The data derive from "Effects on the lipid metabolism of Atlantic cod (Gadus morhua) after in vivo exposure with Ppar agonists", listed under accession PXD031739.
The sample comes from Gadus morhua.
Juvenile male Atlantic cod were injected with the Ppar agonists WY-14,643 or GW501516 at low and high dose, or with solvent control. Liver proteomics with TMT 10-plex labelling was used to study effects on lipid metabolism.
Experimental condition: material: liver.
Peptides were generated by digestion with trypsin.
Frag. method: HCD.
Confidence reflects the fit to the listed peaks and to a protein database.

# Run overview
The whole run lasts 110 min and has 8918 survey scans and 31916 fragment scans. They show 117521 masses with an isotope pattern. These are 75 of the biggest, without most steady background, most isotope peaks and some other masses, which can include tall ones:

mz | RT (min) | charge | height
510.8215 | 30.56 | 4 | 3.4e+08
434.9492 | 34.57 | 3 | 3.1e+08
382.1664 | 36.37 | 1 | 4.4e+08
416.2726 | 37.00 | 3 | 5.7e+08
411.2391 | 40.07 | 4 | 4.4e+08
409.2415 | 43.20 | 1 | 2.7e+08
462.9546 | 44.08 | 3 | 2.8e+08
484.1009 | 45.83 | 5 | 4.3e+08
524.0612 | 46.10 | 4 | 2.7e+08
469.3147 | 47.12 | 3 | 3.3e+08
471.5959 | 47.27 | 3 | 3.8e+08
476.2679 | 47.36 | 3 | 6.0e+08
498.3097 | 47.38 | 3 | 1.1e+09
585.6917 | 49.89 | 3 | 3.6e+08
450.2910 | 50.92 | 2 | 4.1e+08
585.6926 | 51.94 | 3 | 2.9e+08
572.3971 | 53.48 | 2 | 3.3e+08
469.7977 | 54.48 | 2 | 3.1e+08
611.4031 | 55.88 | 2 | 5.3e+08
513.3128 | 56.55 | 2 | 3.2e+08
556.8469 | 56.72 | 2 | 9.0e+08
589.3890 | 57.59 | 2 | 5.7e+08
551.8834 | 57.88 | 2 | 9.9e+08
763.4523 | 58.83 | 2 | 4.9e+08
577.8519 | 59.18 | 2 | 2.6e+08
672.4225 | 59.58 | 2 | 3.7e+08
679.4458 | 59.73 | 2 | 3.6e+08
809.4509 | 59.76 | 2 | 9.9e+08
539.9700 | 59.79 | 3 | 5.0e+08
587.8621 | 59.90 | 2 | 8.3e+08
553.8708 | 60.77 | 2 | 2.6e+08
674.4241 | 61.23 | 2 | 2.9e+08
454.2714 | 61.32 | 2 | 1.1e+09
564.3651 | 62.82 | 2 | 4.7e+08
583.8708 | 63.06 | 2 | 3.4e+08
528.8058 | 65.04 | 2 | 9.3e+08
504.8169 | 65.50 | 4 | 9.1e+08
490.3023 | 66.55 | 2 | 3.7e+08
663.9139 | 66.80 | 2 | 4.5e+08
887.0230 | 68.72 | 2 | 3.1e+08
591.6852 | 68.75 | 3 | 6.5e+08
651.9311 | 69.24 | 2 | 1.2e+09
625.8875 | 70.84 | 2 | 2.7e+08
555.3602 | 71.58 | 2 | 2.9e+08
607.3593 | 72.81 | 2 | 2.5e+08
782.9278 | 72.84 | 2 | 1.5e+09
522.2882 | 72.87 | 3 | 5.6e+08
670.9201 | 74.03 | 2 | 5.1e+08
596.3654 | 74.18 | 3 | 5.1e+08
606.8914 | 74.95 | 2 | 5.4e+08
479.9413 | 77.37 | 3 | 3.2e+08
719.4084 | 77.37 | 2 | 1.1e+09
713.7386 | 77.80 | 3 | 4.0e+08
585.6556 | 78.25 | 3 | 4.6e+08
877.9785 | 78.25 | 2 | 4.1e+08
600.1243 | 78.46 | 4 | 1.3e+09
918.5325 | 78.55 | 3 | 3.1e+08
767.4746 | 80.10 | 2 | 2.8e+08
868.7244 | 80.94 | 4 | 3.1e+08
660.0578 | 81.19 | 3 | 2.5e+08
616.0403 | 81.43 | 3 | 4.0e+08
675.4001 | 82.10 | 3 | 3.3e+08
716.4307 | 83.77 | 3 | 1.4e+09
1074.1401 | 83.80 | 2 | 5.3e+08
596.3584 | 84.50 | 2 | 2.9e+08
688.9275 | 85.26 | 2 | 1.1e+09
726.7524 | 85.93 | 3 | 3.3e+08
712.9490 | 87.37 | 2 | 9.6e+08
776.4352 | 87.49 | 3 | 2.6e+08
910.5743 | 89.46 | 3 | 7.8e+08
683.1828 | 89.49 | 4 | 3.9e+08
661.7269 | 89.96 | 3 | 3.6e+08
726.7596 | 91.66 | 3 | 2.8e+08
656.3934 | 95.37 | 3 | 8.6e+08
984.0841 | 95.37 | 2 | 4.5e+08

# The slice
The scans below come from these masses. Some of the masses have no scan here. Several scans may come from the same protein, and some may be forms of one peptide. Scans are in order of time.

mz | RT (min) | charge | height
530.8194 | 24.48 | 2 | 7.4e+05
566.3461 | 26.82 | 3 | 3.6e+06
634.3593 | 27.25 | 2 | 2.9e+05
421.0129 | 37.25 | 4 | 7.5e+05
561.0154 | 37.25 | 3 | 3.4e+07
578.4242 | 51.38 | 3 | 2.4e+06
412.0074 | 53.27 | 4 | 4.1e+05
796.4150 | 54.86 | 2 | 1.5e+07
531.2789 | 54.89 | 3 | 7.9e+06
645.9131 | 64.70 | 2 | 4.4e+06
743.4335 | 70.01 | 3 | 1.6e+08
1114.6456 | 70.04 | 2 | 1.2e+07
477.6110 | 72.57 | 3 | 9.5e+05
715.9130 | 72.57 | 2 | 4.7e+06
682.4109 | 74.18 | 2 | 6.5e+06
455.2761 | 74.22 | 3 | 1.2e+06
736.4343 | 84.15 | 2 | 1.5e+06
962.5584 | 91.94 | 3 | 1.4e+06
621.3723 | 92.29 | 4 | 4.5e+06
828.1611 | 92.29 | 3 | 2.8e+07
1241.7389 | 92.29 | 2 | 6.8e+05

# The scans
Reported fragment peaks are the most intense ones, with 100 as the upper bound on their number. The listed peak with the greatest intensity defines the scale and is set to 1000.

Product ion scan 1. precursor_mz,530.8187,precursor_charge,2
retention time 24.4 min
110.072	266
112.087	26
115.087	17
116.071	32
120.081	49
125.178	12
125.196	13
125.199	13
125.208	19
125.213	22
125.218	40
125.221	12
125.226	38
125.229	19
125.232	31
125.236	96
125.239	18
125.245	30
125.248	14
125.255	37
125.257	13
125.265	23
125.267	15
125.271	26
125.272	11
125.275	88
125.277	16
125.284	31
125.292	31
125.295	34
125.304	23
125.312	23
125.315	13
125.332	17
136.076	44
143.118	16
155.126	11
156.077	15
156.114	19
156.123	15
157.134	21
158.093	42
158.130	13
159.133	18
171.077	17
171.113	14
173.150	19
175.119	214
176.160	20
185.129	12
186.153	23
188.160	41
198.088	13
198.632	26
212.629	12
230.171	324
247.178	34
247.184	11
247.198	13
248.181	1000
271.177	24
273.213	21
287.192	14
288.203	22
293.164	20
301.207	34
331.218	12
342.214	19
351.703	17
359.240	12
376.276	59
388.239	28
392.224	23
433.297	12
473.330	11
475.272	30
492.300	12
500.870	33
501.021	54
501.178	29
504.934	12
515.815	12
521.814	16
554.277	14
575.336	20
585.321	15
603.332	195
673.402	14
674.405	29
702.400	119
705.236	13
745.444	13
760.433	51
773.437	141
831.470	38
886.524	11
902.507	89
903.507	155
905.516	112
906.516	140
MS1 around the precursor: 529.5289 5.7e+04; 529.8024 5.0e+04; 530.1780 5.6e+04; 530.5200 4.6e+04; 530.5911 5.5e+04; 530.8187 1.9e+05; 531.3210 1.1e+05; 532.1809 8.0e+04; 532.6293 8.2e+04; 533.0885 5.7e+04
Fragment matches:
y1 +R	175.119
y2 +I	288.203
y3 +A	359.240
y6 +SQV	673.402
y7 +S	760.433
b1 +[TMT6plex]-A	301.207
b2 +S	388.239
b3 +S	475.272
b4 +Q	603.332
b5 +V	702.400
b6 +A	773.437
b7 +I	886.524
y1-NH3	158.093
y2-NH3	271.177
y3-NH3	342.214
b4-H2O	585.321
a1	273.213
a4	575.336
a5	674.405
a6	745.444
precursor-H2O(2+)	521.814
immonium R-NH3	112.087
cleaved tag	230.171
Best candidate: [TMT6plex]-ASSQVAIR
Estimated probability: 0.99
Other candidates: none in contention

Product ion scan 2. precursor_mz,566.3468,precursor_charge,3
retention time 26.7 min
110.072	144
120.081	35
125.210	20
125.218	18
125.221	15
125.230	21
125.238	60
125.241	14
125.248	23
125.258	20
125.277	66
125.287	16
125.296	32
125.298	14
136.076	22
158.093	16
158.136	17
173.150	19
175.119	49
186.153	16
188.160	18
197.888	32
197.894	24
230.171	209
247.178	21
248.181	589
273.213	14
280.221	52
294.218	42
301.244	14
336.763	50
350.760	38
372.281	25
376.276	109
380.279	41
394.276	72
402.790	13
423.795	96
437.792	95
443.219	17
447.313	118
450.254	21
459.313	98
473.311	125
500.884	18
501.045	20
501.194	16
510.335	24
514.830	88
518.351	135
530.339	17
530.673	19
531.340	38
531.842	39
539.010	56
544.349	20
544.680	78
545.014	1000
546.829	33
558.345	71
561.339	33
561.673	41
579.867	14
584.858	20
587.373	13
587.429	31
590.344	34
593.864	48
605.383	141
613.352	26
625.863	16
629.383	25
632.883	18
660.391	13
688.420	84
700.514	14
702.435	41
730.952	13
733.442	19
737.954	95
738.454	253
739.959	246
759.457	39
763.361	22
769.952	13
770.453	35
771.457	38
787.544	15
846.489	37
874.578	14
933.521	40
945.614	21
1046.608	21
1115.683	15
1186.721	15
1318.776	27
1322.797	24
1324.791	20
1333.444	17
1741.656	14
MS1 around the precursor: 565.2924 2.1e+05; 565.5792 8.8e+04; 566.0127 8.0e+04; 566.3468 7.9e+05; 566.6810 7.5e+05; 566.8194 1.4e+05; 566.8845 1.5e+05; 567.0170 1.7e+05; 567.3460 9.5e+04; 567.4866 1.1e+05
Fragment matches:
y1 +K[TMT6plex]	376.276
y2 +A	447.313
y3 +A	518.351
y4 +S	605.383
b1 +[TMT6plex]-K[TMT6plex]	587.429
b1(2+)	294.218
b2 +L	700.514
b2(2+)	350.760
b3 +S	787.544
b3(2+)	394.276
b4 +S	874.578
b4(2+)	437.792
b5 +A	945.614
b5(2+)	473.311
b6(2+) +M[Oxidation]	546.829
b7(2+) +S	590.344
b8(2+) +A	625.863
y4-H2O	587.373
y5-CH4SO	688.420
y6-CH4SO	759.457
y7-CH4SO	846.489
y8-CH4SO	933.521
y9-CH4SO	1046.608
b7-CH4SO	1115.683
b8-CH4SO	1186.721
precursor-CH4SO(3+)	545.014
cleaved tag	230.171
Best candidate: [TMT6plex]-K[TMT6plex]LSSAM[Oxidation]SAAK[TMT6plex]
Estimated probability: 0.99
Other candidates: none in contention

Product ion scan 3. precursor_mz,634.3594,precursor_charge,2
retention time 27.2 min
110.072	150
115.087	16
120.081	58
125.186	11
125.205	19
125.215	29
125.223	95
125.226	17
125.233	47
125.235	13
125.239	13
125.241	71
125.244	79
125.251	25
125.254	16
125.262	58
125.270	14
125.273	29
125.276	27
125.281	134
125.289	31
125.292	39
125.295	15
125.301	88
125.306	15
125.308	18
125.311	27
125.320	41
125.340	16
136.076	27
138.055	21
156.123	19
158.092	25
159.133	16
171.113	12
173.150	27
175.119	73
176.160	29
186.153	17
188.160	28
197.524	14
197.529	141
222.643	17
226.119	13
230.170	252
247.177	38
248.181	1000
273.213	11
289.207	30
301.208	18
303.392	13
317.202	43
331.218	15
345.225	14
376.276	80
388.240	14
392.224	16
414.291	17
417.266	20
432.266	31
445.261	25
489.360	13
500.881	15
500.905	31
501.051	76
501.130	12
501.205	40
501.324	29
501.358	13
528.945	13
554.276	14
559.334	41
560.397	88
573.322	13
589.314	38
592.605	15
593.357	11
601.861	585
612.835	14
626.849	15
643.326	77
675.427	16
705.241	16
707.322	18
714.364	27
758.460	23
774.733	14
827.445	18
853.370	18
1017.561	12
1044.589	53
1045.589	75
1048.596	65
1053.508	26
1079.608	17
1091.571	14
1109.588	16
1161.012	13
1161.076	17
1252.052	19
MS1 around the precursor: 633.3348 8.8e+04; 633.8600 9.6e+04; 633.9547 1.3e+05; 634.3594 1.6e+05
Fragment matches: none
Best candidate: no confident match

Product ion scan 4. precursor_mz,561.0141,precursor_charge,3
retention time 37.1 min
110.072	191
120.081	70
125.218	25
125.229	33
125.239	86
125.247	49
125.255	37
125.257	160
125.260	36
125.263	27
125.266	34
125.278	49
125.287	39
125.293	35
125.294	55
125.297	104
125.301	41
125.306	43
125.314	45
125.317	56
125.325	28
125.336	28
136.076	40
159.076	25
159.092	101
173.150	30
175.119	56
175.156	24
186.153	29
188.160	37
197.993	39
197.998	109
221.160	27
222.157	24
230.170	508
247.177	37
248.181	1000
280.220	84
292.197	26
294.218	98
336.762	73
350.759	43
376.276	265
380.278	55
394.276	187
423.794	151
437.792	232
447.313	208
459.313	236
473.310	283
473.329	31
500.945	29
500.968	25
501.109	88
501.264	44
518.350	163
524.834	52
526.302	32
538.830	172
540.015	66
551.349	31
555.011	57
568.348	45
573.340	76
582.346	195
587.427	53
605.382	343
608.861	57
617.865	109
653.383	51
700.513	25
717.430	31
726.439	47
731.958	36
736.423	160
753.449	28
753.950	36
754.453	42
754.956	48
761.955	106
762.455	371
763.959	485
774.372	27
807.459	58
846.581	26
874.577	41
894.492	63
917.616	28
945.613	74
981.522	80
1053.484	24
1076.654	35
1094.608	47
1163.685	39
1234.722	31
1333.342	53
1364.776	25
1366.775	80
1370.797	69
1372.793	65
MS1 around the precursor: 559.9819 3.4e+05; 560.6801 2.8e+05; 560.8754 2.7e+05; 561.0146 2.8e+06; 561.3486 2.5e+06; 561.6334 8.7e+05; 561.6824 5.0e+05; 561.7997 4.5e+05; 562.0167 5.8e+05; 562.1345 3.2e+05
Against scan 2, this peptide measures about 16.00 Da lighter. Shared peaks include scan 2's b4, b4(2+), b5, b5(2+), y1, y2, y3 and y4. Shifted by that mass, divided by the ion's charge: scan 2's b6(2+) to 538.830, b7(2+) to 582.346, b8(2+) to 617.865.
Fragment matches:
y1 +K[TMT6plex]	376.276
y2 +A	447.313
y3 +A	518.350
y4 +S	605.382
y5 +M	736.423
y6 +A	807.459
y7 +S	894.492
y8 +S	981.522
y9 +L	1094.608
b1 +[TMT6plex]-K[TMT6plex]	587.427
b1(2+)	294.218
b2 +L	700.513
b2(2+)	350.759
b3(2+) +S	394.276
b4 +S	874.577
b4(2+)	437.792
b5 +A	945.613
b5(2+)	473.310
b6 +M	1076.654
b6(2+)	538.830
b7 +S	1163.685
b7(2+)	582.346
b8 +A	1234.722
b8(2+)	617.865
b9(2+) +A	653.383
b7-H2O(2+)	573.340
b8-H2O(2+)	608.861
a4	846.581
a5	917.616
precursor-H2O(3+)	555.011
cleaved tag	230.170
Best candidate: [TMT6plex]-K[TMT6plex]LSSAMSAAK[TMT6plex]
Estimated probability: 0.99
Other candidates: none in contention

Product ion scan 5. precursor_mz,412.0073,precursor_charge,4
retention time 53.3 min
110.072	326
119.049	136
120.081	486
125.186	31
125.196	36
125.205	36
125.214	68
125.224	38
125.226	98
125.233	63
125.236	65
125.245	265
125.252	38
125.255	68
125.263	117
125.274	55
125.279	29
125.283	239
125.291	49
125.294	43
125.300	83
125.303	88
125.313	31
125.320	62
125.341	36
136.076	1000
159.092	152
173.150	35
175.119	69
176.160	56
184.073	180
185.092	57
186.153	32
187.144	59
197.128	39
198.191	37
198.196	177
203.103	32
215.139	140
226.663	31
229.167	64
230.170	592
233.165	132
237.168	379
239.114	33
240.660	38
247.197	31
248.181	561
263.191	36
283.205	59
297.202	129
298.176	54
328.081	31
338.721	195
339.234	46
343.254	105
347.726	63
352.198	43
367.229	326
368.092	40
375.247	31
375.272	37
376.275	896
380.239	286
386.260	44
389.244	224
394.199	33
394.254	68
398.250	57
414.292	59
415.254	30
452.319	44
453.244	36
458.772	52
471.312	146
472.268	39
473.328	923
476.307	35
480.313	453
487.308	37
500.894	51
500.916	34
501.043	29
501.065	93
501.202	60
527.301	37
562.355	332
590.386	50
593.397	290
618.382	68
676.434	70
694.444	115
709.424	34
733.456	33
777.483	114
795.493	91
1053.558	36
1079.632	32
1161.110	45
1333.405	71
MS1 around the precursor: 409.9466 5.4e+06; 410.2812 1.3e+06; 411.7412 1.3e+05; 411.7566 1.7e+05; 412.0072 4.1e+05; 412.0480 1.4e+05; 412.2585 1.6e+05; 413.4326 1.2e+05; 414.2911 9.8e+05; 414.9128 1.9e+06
Fragment matches:
y1 +K[TMT6plex]	376.275
y2 +P	473.328
y2(2+)	237.168
b1 +[TMT6plex]-H	367.229
b2 +L	480.313
b2(2+)	240.660
b3 +L	593.397
b3(2+)	297.202
b4 +T	694.444
b4(2+)	347.726
b5 +T	795.493
b5(2+)	398.250
y3-H2O	618.382
b4-H2O	676.434
b4-H2O(2+)	338.721
b5-H2O	777.483
b5-H2O(2+)	389.244
a1	339.234
a2	452.319
int(TT-H2O)	185.092
int(LT-CO)	187.144
int(LT-H2O)	197.128
int(TT)	203.103
int(LT)	215.139
immonium H	110.072
immonium Y	136.076
cleaved tag	230.170
Best candidate: [TMT6plex]-HLLTTLTYPK[TMT6plex]
Estimated probability: 0.99
Other candidates: none in contention

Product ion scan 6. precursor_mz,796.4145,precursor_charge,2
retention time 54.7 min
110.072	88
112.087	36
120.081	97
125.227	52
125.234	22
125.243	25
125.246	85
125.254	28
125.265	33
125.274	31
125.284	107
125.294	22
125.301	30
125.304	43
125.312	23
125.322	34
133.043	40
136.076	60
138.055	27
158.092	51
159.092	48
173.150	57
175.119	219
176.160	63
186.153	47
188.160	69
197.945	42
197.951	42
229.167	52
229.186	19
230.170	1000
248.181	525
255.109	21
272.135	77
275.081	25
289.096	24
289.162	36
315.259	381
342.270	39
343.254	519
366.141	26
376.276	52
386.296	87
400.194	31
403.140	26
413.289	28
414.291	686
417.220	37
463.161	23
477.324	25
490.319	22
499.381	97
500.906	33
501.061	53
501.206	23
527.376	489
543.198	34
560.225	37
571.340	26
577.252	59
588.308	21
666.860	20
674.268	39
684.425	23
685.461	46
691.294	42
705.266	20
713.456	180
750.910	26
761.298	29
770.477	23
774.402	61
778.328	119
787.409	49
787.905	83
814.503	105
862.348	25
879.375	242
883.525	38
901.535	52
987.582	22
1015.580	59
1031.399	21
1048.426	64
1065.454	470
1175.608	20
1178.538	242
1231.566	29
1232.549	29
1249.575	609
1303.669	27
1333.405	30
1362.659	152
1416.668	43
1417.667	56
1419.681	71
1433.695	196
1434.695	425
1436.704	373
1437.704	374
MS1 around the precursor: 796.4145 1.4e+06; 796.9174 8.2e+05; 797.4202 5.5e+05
Fragment matches:
y1 +R	175.119
y2 +N	289.162
y3 +Q	417.220
y4 +C[Carbamidomethyl]	577.252
y5 +N	691.294
y6 +S	778.328
y7 +T	879.375
y8 +W	1065.454
y9 +I	1178.538
y10 +A	1249.575
b1 +[TMT6plex]-I	343.254
b2 +A	414.291
b3 +I	527.376
b4 +W	713.456
b5 +T	814.503
b6 +S	901.535
b7 +N	1015.580
b8 +C[Carbamidomethyl]	1175.608
b9 +Q	1303.669
y1-NH3	158.092
y2-NH3	272.135
y3-NH3	400.194
y4-NH3	560.225
y5-NH3	674.268
y6-NH3	761.298
y7-NH3	862.348
y8-NH3	1048.426
y10-H2O	1231.566
y10-NH3	1232.549
b6-H2O	883.525
a1	315.259
a2	386.296
a3	499.381
a4	685.461
a7	987.582
precursor-H2O(2+)	787.409
precursor-NH3(2+)	787.905
int(NC[Carbamidomethyl])	275.081
int(C[Carbamidomethyl]Q)	289.096
int(NC[Carbamidomethyl]Q)	403.140
int(TSNC[Carbamidomethyl])	463.161
immonium R-NH3	112.087
immonium C(cam)	133.043
immonium W	159.092
cleaved tag	230.170
Best candidate: [TMT6plex]-IAIWTSNC[Carbamidomethyl]QNR
Estimated probability: 0.99
Other candidates: none in contention

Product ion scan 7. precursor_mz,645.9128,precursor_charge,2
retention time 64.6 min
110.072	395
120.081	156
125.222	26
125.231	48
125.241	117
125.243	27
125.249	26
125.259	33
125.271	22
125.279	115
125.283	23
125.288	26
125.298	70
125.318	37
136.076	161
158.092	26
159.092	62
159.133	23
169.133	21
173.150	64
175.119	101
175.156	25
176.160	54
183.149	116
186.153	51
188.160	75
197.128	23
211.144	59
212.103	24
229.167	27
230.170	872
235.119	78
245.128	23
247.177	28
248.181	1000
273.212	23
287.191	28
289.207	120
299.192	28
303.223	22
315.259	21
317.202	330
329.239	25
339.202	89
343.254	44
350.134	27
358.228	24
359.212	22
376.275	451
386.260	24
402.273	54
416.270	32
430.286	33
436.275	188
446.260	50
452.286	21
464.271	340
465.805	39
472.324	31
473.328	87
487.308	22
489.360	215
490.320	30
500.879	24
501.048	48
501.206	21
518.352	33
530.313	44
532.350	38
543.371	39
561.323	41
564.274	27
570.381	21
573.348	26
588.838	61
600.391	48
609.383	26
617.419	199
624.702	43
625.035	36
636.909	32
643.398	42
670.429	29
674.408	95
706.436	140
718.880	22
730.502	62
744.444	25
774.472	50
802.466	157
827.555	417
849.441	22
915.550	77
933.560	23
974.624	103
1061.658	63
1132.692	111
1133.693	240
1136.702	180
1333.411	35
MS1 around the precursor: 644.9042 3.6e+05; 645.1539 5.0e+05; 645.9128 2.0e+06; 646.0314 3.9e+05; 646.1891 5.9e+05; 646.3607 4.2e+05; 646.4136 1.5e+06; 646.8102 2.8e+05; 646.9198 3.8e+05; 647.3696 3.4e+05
Fragment matches:
y1 +K[TMT6plex]	376.275
y2 +L	489.360
y3 +Q	617.419
y4 +I	730.502
y5 +P	827.555
y6 +F	974.624
b1 +[TMT6plex]-S	317.202
b2 +F	464.271
b3 +P	561.323
b4 +I	674.408
b5 +Q	802.466
b6 +L	915.550
y3-NH3	600.391
b2-H2O	446.260
a1	289.207
a2	436.275
a5	774.472
precursor-H2O(2+)	636.909
int(PIQ)	339.202
int(PIQL)	452.286
immonium F	120.081
cleaved tag	230.170
Best candidate: [TMT6plex]-SFPIQLK[TMT6plex]
Estimated probability: 0.99
Other candidates: none in contention

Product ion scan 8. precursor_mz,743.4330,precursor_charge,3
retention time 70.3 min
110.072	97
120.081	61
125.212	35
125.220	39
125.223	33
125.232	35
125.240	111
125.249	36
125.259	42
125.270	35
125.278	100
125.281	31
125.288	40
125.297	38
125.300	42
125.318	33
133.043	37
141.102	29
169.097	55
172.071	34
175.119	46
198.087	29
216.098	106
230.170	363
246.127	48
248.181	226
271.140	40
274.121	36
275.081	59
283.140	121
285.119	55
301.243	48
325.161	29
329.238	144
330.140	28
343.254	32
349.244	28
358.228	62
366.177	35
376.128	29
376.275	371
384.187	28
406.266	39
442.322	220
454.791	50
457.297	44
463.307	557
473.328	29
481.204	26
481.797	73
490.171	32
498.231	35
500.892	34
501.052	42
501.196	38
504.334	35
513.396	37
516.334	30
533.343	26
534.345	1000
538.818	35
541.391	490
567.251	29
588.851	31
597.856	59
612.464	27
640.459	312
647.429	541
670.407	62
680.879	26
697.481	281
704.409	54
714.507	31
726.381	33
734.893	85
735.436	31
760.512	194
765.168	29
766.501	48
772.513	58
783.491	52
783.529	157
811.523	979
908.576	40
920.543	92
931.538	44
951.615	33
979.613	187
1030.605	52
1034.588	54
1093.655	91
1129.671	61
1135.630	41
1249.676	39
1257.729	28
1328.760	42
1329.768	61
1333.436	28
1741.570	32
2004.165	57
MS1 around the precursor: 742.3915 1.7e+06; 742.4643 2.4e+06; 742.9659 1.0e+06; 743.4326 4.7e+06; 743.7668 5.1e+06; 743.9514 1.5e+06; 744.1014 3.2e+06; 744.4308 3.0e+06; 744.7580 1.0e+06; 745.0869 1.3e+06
Fragment matches:
y1 +K[TMT6plex]	376.275
y2 +S	463.307
y3 +A	534.345
y4 +I	647.429
y5 +L	760.512
y6 +C[Carbamidomethyl]	920.543
y7 +N	1034.588
y8 +T	1135.630
y9 +N	1249.676
b1 +[TMT6plex]-V	329.238
b2 +L	442.322
b3 +V	541.391
b4 +V	640.459
b5 +G	697.481
b6 +N	811.523
b7 +P	908.576
b8 +A	979.613
b9 +N	1093.655
y3-H2O	516.334
a1	301.243
a3	513.396
a4	612.464
a6	783.529
a8	951.615
int(PA-CO)	141.102
int(PA)	169.097
int(GN)	172.071
int(NT-H2O)	198.087
int(NT)	216.098
int(C[Carbamidomethyl]L-CO)	246.127
int(VGN)	271.140
int(C[Carbamidomethyl]L)	274.121
int(NC[Carbamidomethyl])	275.081
int(NPA)	283.140
int(NTN)	330.140
int(TNC[Carbamidomethyl])	376.128
int(PANT)	384.187
int(NTNC[Carbamidomethyl])	490.171
int(PANTN)	498.231
immonium C(cam)	133.043
cleaved tag	230.170
Best candidate: [TMT6plex]-VLVVGNPANTNC[Carbamidomethyl]LIASK[TMT6plex]
Estimated probability: 0.99
Other candidates: none in contention

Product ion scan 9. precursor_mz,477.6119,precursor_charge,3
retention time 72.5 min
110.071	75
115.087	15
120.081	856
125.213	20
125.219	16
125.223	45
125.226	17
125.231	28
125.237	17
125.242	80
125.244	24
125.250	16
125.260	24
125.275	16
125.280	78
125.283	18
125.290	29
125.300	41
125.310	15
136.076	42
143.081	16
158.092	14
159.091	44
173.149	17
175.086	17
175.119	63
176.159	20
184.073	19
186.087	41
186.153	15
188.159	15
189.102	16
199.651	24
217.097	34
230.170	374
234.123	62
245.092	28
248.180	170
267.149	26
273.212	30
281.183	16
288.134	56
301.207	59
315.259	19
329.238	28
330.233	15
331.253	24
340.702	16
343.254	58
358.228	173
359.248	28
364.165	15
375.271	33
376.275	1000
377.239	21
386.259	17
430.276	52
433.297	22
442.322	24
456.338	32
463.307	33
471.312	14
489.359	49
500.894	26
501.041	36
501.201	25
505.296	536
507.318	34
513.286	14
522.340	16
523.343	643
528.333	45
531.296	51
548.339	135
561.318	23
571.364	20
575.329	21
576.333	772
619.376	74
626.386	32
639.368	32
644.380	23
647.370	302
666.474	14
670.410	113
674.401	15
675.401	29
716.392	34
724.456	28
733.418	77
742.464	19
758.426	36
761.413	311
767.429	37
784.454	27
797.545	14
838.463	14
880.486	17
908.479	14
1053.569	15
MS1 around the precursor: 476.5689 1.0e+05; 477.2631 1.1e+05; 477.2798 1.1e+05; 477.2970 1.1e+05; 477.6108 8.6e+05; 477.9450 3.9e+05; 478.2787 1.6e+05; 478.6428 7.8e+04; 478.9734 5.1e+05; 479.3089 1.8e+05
Fragment matches:
y1 +K[TMT6plex]	376.275
y2 +F	523.343
y3 +F	670.410
y4 +N	784.454
b1 +[TMT6plex]-A	301.207
b2 +G	358.228
b3 +F	505.296
b4 +A	576.333
b5 +A	647.370
b6 +N	761.413
b7 +F	908.479
y1-NH3	359.248
y4-NH3	767.429
y5-NH3	838.463
a1	273.212
a2	330.233
a4	548.339
a5	619.376
a6	733.418
a7	880.486
int(AA-CO)	115.087
int(AA)	143.081
int(AN-CO)	158.092
int(AN)	186.087
immonium F	120.081
cleaved tag	230.170
Best candidate: [TMT6plex]-AGFAANFFK[TMT6plex]
Estimated probability: 0.99
Other candidates: none in contention

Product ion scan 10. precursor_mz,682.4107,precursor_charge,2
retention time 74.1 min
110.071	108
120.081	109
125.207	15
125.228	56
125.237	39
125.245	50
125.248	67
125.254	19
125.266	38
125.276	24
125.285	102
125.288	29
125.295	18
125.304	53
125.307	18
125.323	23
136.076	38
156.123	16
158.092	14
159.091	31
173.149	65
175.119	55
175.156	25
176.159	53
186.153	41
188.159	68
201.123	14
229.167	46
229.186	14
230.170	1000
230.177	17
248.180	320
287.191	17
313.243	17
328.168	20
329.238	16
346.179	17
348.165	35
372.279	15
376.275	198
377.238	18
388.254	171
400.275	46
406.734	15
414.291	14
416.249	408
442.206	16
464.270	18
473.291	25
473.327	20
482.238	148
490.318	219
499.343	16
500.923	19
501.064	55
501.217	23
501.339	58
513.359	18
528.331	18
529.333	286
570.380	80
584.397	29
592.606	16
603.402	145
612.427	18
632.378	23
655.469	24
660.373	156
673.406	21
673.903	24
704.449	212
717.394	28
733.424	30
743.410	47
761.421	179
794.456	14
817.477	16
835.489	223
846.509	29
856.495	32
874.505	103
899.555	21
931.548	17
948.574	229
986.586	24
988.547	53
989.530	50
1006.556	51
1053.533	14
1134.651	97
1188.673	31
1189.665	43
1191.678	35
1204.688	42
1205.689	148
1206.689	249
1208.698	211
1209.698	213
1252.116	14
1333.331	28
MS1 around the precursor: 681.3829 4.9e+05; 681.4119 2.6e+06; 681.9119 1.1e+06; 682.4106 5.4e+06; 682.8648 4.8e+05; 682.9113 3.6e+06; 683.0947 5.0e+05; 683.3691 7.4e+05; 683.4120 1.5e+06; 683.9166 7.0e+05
Fragment matches:
y1 +K[TMT6plex]	376.275
y2 +N	490.318
y3 +L	603.402
y4 +T	704.449
y5 +M	835.489
y6 +L	948.574
b1 +[TMT6plex]-W	416.249
b2 +L	529.333
b3 +M	660.373
b4 +T	761.421
b5 +L	874.505
b6 +N	988.547
y2-NH3	473.291
y5-H2O	817.477
y6-NH3	931.548
b4-H2O	743.410
b5-H2O	856.495
a1	388.254
a2	501.339
a3	632.378
a4	733.424
a5	846.509
precursor-H2O(2+)	673.406
precursor-NH3(2+)	673.903
int(LMT-H2O)	328.168
int(LMT)	346.179
immonium W	159.091
cleaved tag	230.170
Best candidate: [TMT6plex]-WLMTLNK[TMT6plex]
Estimated probability: 0.99
Other candidates: none in contention

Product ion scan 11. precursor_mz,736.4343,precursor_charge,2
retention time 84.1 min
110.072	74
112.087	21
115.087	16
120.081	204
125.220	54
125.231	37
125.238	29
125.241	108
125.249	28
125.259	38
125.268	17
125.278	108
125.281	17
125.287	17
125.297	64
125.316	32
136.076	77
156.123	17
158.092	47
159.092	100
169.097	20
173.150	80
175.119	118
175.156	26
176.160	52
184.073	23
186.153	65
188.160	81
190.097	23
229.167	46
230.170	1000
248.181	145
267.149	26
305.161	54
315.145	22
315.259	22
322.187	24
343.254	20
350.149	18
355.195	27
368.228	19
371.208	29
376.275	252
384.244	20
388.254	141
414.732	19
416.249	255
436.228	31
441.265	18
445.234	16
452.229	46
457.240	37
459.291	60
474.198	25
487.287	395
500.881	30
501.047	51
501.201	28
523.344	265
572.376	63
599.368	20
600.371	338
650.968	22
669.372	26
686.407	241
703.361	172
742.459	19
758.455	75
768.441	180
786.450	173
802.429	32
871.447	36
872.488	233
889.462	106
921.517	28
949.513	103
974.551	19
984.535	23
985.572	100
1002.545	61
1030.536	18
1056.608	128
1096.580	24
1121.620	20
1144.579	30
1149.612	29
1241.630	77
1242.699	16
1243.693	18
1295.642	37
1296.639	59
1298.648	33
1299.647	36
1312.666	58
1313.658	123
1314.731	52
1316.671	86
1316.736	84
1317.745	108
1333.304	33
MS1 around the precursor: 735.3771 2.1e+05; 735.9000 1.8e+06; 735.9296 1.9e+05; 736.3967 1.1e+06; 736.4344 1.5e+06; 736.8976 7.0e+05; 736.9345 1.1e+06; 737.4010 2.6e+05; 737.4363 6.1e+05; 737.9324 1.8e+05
Fragment matches:
y1 +K[TMT6plex]	376.275
y2 +F	523.344
y3 +Y	686.407
y4 +W	872.488
y5 +L	985.572
y6 +A	1056.608
b1 +[TMT6plex]-W	416.249
b2 +A	487.287
b3 +L	600.371
b4 +W	786.450
b5 +Y	949.513
b6 +F	1096.580
b4-H2O	768.441
a1	388.254
a2	459.291
a3	572.376
a4	758.455
a5	921.517
int(WY)	350.149
int(ALW)	371.208
immonium F	120.081
immonium Y	136.076
immonium W	159.092
cleaved tag	230.170
Best candidate: [TMT6plex]-WALWYFK[TMT6plex]
Estimated probability: 0.90
Other candidates: none in contention

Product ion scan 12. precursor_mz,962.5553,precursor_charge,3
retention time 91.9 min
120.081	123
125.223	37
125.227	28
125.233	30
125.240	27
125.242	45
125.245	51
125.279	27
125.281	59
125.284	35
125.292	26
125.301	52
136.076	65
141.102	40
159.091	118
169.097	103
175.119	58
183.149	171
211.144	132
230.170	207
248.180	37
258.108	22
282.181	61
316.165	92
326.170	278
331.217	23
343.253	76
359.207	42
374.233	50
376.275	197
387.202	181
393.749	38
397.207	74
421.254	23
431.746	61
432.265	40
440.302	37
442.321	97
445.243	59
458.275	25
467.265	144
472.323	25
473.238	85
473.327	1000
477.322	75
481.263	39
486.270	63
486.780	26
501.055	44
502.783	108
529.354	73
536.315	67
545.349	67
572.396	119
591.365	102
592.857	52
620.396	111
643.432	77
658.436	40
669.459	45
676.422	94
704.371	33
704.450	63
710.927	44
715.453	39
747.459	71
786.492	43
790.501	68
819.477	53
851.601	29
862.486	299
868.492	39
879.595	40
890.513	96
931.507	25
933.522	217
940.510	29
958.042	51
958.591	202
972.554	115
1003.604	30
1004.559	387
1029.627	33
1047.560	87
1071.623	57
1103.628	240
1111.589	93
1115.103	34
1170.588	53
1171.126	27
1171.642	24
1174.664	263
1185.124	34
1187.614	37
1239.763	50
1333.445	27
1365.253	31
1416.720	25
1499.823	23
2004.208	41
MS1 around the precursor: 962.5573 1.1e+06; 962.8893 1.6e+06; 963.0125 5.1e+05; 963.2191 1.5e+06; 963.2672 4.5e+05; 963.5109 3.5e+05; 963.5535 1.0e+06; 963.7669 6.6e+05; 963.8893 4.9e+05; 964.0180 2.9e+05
Fragment matches:
y1 +K[TMT6plex]	376.275
y2 +P	473.327
y3 +V	572.396
y4 +A	643.432
y5 +F	790.501
y7 +PA	958.591
y8 +A	1029.627
y10 +PI	1239.763
b1 +[TMT6plex]-I	343.253
b2 +V	442.321
b3 +S	529.354
b4 +F	676.422
b5 +A	747.459
b6 +D	862.486
b7 +A	933.522
b8 +A	1004.559
b9 +V	1103.628
b10 +A	1174.664
b13 +PID	1499.823
int(AP-CO)	141.102
int(AP)	169.097
int(PI-CO)	183.149
int(PI)	211.144
int(ADA)	258.108
int(API)	282.181
int(PAF)	316.165
int(PID)	326.170
int(APAF)	387.202
int(APID)	397.207
int(PIDF)	473.238
int(PAFAV)	486.270
immonium F	120.081
cleaved tag	230.170
Best candidate: [TMT6plex]-IVSFADAAVAPIDFPIAPAFAVPK[TMT6plex]
Estimated probability: 0.99
Other candidates: none in contention

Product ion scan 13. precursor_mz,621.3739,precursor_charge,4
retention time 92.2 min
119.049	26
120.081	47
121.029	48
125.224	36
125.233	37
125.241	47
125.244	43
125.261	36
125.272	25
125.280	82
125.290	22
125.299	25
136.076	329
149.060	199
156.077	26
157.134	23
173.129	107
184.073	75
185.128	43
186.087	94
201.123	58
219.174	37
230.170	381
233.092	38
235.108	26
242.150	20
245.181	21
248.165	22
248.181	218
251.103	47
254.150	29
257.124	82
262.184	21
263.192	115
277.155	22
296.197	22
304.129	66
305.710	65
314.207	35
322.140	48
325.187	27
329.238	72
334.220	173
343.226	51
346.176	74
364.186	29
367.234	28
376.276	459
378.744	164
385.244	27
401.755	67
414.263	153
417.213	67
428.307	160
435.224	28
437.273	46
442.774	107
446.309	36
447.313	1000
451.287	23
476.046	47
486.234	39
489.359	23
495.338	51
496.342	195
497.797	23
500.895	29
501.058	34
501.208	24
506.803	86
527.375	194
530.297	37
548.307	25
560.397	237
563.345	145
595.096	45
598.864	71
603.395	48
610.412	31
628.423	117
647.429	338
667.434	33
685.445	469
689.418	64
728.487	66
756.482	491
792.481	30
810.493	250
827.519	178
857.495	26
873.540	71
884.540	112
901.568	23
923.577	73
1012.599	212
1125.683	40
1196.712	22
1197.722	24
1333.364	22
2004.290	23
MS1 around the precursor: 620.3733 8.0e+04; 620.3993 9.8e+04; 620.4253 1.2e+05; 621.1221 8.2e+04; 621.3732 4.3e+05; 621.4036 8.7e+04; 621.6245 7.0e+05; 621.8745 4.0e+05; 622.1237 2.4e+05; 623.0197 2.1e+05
Fragment matches:
y1 +K[TMT6plex]	376.276
y2 +A	447.313
y3 +I	560.397
y4 +S	647.429
y5 +Y	810.493
y6 +L	923.577
b1 +[TMT6plex]-V	329.238
b2 +V	428.307
b3 +V	527.375
b4 +T	628.423
b5 +G	685.445
b6 +A	756.482
b7 +A	827.519
b8 +G	884.540
b9 +Q	1012.599
b10 +I	1125.683
b11 +A	1196.712
y5-H2O	792.481
b4-H2O	610.412
b5-H2O	667.434
a6	728.487
int(IA-CO)	157.134
int(VT-CO)	173.129
int(IA)	185.128
int(GQ)	186.087
int(VT)	201.123
int(YS-H2O)	233.092
int(AY)	235.108
int(QI)	242.150
int(YS)	251.103
int(AGQ)	257.124
int(LY)	277.155
int(SLL-H2O)	296.197
int(AYS-H2O)	304.129
int(SLL)	314.207
int(AYS)	322.140
int(YSL-H2O)	346.176
int(YSL)	364.186
int(IAYS)	435.224
immonium Y	136.076
cleaved tag	230.170
b11 iso1	1197.722
Best candidate: [TMT6plex]-VVVTGAAGQIAYSLLYSIAK[TMT6plex]
Estimated probability: 0.99
Other candidates: none in contention

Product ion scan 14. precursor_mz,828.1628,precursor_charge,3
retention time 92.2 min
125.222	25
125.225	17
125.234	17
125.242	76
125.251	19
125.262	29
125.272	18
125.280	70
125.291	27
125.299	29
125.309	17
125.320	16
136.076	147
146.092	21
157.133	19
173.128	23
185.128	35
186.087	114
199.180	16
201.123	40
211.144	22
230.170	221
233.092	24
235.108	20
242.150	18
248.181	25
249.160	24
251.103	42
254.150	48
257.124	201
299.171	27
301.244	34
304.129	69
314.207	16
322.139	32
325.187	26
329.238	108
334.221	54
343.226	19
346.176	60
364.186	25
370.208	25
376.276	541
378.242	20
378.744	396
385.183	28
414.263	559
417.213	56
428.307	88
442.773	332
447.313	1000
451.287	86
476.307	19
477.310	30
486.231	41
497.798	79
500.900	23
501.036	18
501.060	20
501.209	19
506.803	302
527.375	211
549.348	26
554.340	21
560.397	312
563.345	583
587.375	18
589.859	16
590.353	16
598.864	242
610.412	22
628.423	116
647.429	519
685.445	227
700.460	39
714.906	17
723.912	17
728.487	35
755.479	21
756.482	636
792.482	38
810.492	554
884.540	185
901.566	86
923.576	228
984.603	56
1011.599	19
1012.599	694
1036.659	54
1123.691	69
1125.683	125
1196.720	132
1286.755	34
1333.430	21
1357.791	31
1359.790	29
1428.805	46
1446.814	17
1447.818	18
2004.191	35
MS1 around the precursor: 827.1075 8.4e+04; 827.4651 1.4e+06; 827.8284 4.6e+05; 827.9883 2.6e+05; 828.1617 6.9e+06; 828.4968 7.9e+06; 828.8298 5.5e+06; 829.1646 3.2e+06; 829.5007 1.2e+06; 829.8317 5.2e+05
The same neutral mass as scan 13, at another charge and at about the same time. Shared peaks include that scan's b10, b11, y1, y2, y3, y4, y5 and y6.
Fragment matches:
y1 +K[TMT6plex]	376.276
y2 +A	447.313
y3 +I	560.397
y4 +S	647.429
y5 +Y	810.492
y6 +L	923.576
y7 +L	1036.659
y8 +S	1123.691
y9 +Y	1286.755
y10 +A	1357.791
b1 +[TMT6plex]-V	329.238
b2 +V	428.307
b3 +V	527.375
b4 +T	628.423
b5 +G	685.445
b6 +A	756.482
b8 +AG	884.540
b9 +Q	1012.599
b10 +I	1125.683
b11 +A	1196.720
b12 +Y	1359.790
b13 +S	1446.814
y5-H2O	792.482
b4-H2O	610.412
b13-H2O	1428.805
a1	301.244
a6	728.487
a9	984.603
int(IA-CO)	157.133
int(VT-CO)	173.128
int(IA)	185.128
int(GQ)	186.087
int(VT)	201.123
int(YS-H2O)	233.092
int(AY)	235.108
int(QI)	242.150
int(YS)	251.103
int(AGQ)	257.124
int(GQI)	299.171
int(AYS-H2O)	304.129
int(SLL)	314.207
int(AYS)	322.139
int(YSL-H2O)	346.176
int(YSL)	364.186
int(AGQI)	370.208
immonium Y	136.076
cleaved tag	230.170
b13 iso1	1447.818
Best candidate: [TMT6plex]-VVVTGAAGQIAYSLLYSIAK[TMT6plex]
Estimated probability: 0.99
Other candidates: none in contention

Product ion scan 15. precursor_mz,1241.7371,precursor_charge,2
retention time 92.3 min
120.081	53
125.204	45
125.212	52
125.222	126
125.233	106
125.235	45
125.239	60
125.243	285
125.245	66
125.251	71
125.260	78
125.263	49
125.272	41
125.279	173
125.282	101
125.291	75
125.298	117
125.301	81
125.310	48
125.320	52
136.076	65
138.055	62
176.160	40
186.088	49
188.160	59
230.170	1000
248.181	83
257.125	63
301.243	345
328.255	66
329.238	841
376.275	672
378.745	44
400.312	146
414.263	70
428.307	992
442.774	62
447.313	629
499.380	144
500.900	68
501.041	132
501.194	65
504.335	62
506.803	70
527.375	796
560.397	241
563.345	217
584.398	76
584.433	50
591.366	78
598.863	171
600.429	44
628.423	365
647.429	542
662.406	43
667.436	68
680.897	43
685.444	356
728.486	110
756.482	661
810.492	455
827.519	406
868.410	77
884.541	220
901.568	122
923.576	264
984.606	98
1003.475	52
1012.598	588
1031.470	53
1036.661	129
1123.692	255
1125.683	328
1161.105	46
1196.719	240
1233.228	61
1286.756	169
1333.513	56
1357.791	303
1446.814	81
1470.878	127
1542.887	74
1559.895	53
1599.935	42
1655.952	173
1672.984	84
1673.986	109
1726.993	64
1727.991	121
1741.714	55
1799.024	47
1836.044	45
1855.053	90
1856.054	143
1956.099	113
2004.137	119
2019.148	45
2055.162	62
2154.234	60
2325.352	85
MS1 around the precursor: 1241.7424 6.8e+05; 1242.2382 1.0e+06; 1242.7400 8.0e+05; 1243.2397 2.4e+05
The same neutral mass as scan 13, in a different charge state and at about the same time. Shared peaks include that scan's b10, b11, y1, y2, y3, y4, y5 and y6.
Fragment matches:
y1 +K[TMT6plex]	376.275
y2 +A	447.313
y3 +I	560.397
y4 +S	647.429
y5 +Y	810.492
y6 +L	923.576
y7 +L	1036.661
y8 +S	1123.692
y9 +Y	1286.756
y10 +A	1357.791
y11 +I	1470.878
y13 +GQ	1655.952
y14 +A	1726.993
y16 +GA	1855.053
y17 +T	1956.099
y18 +V	2055.162
y19 +V	2154.234
b1 +[TMT6plex]-V	329.238
b2 +V	428.307
b3 +V	527.375
b4 +T	628.423
b5 +G	685.444
b6 +A	756.482
b7 +A	827.519
b8 +G	884.541
b9 +Q	1012.598
b10 +I	1125.683
b11 +A	1196.719
b13 +YS	1446.814
b14 +L	1559.895
b15 +L	1672.984
b16 +Y	1836.044
b5-H2O	667.436
b18-NH3	2019.148
a1	301.243
a2	400.312
a3	499.380
a4	600.429
a6	728.486
a9	984.606
precursor-NH3(2+)	1233.228
int(GQ)	186.088
int(AGQ)	257.125
immonium Y	136.076
cleaved tag	230.170
b15 iso1	1673.986
y14 iso1	1727.991
y16 iso1	1856.054
Best candidate: [TMT6plex]-VVVTGAAGQIAYSLLYSIAK[TMT6plex]
Estimated probability: 0.99
Other candidates: none in contention

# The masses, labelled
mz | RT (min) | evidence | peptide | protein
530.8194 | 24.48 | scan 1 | [TMT6plex]-ASSQVAIR | MDH1
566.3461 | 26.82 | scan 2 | [TMT6plex]-K[TMT6plex]LSSAM[Oxidation]SAAK[TMT6plex] | MDH1
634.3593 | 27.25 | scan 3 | unknown | -
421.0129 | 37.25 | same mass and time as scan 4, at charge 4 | [TMT6plex]-K[TMT6plex]LSSAMSAAK[TMT6plex] | MDH1
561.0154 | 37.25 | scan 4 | [TMT6plex]-K[TMT6plex]LSSAMSAAK[TMT6plex] | MDH1
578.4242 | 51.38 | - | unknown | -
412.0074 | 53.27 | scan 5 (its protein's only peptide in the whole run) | [TMT6plex]-HLLTTLTYPK[TMT6plex] | Acyl-coenzyme A thioesterase 4-like (A0A8C4Z510) (rests on one peptide)
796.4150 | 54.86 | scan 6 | [TMT6plex]-IAIWTSNC[Carbamidomethyl]QNR | eif4e1c
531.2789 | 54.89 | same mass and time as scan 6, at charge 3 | [TMT6plex]-IAIWTSNC[Carbamidomethyl]QNR | eif4e1c
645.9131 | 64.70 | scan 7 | [TMT6plex]-SFPIQLK[TMT6plex] | MDH1
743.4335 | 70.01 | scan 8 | [TMT6plex]-VLVVGNPANTNC[Carbamidomethyl]LIASK[TMT6plex] | MDH1
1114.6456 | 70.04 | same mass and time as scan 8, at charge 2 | [TMT6plex]-VLVVGNPANTNC[Carbamidomethyl]LIASK[TMT6plex] | MDH1
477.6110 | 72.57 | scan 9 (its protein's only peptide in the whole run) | [TMT6plex]-AGFAANFFK[TMT6plex] | TLL1 (rests on one peptide)
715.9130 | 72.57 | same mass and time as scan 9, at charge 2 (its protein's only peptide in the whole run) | [TMT6plex]-AGFAANFFK[TMT6plex] | TLL1 (rests on one peptide)
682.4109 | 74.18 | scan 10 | [TMT6plex]-WLMTLNK[TMT6plex] | eif4e1c
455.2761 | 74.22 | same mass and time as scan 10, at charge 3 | [TMT6plex]-WLMTLNK[TMT6plex] | eif4e1c
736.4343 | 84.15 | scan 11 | [TMT6plex]-WALWYFK[TMT6plex] | eif4e1c
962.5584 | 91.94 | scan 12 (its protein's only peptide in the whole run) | [TMT6plex]-IVSFADAAVAPIDFPIAPAFAVPK[TMT6plex] | acat1 (rests on one peptide)
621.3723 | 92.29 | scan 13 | [TMT6plex]-VVVTGAAGQIAYSLLYSIAK[TMT6plex] | MDH1
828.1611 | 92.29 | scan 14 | [TMT6plex]-VVVTGAAGQIAYSLLYSIAK[TMT6plex] | MDH1
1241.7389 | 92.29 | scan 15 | [TMT6plex]-VVVTGAAGQIAYSLLYSIAK[TMT6plex] | MDH1

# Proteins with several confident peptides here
- Scans 1, 2, 4, 7, 8, 13, 14 and 15: 5 peptides of Malate dehydrogenase (MDH1, A0A8C5C5H9). These scans cover residues 24-43, 143-159, 180-187, 256-265 and 304-310 of its 350 residues.
- Scans 6, 10 and 11: 3 peptides of Eukaryotic translation initiation factor 4E family member 1c (eif4e1c, A0A8C5F5I2). These scans cover residues 36-42, 106-112 and 156-166 of its 210 residues.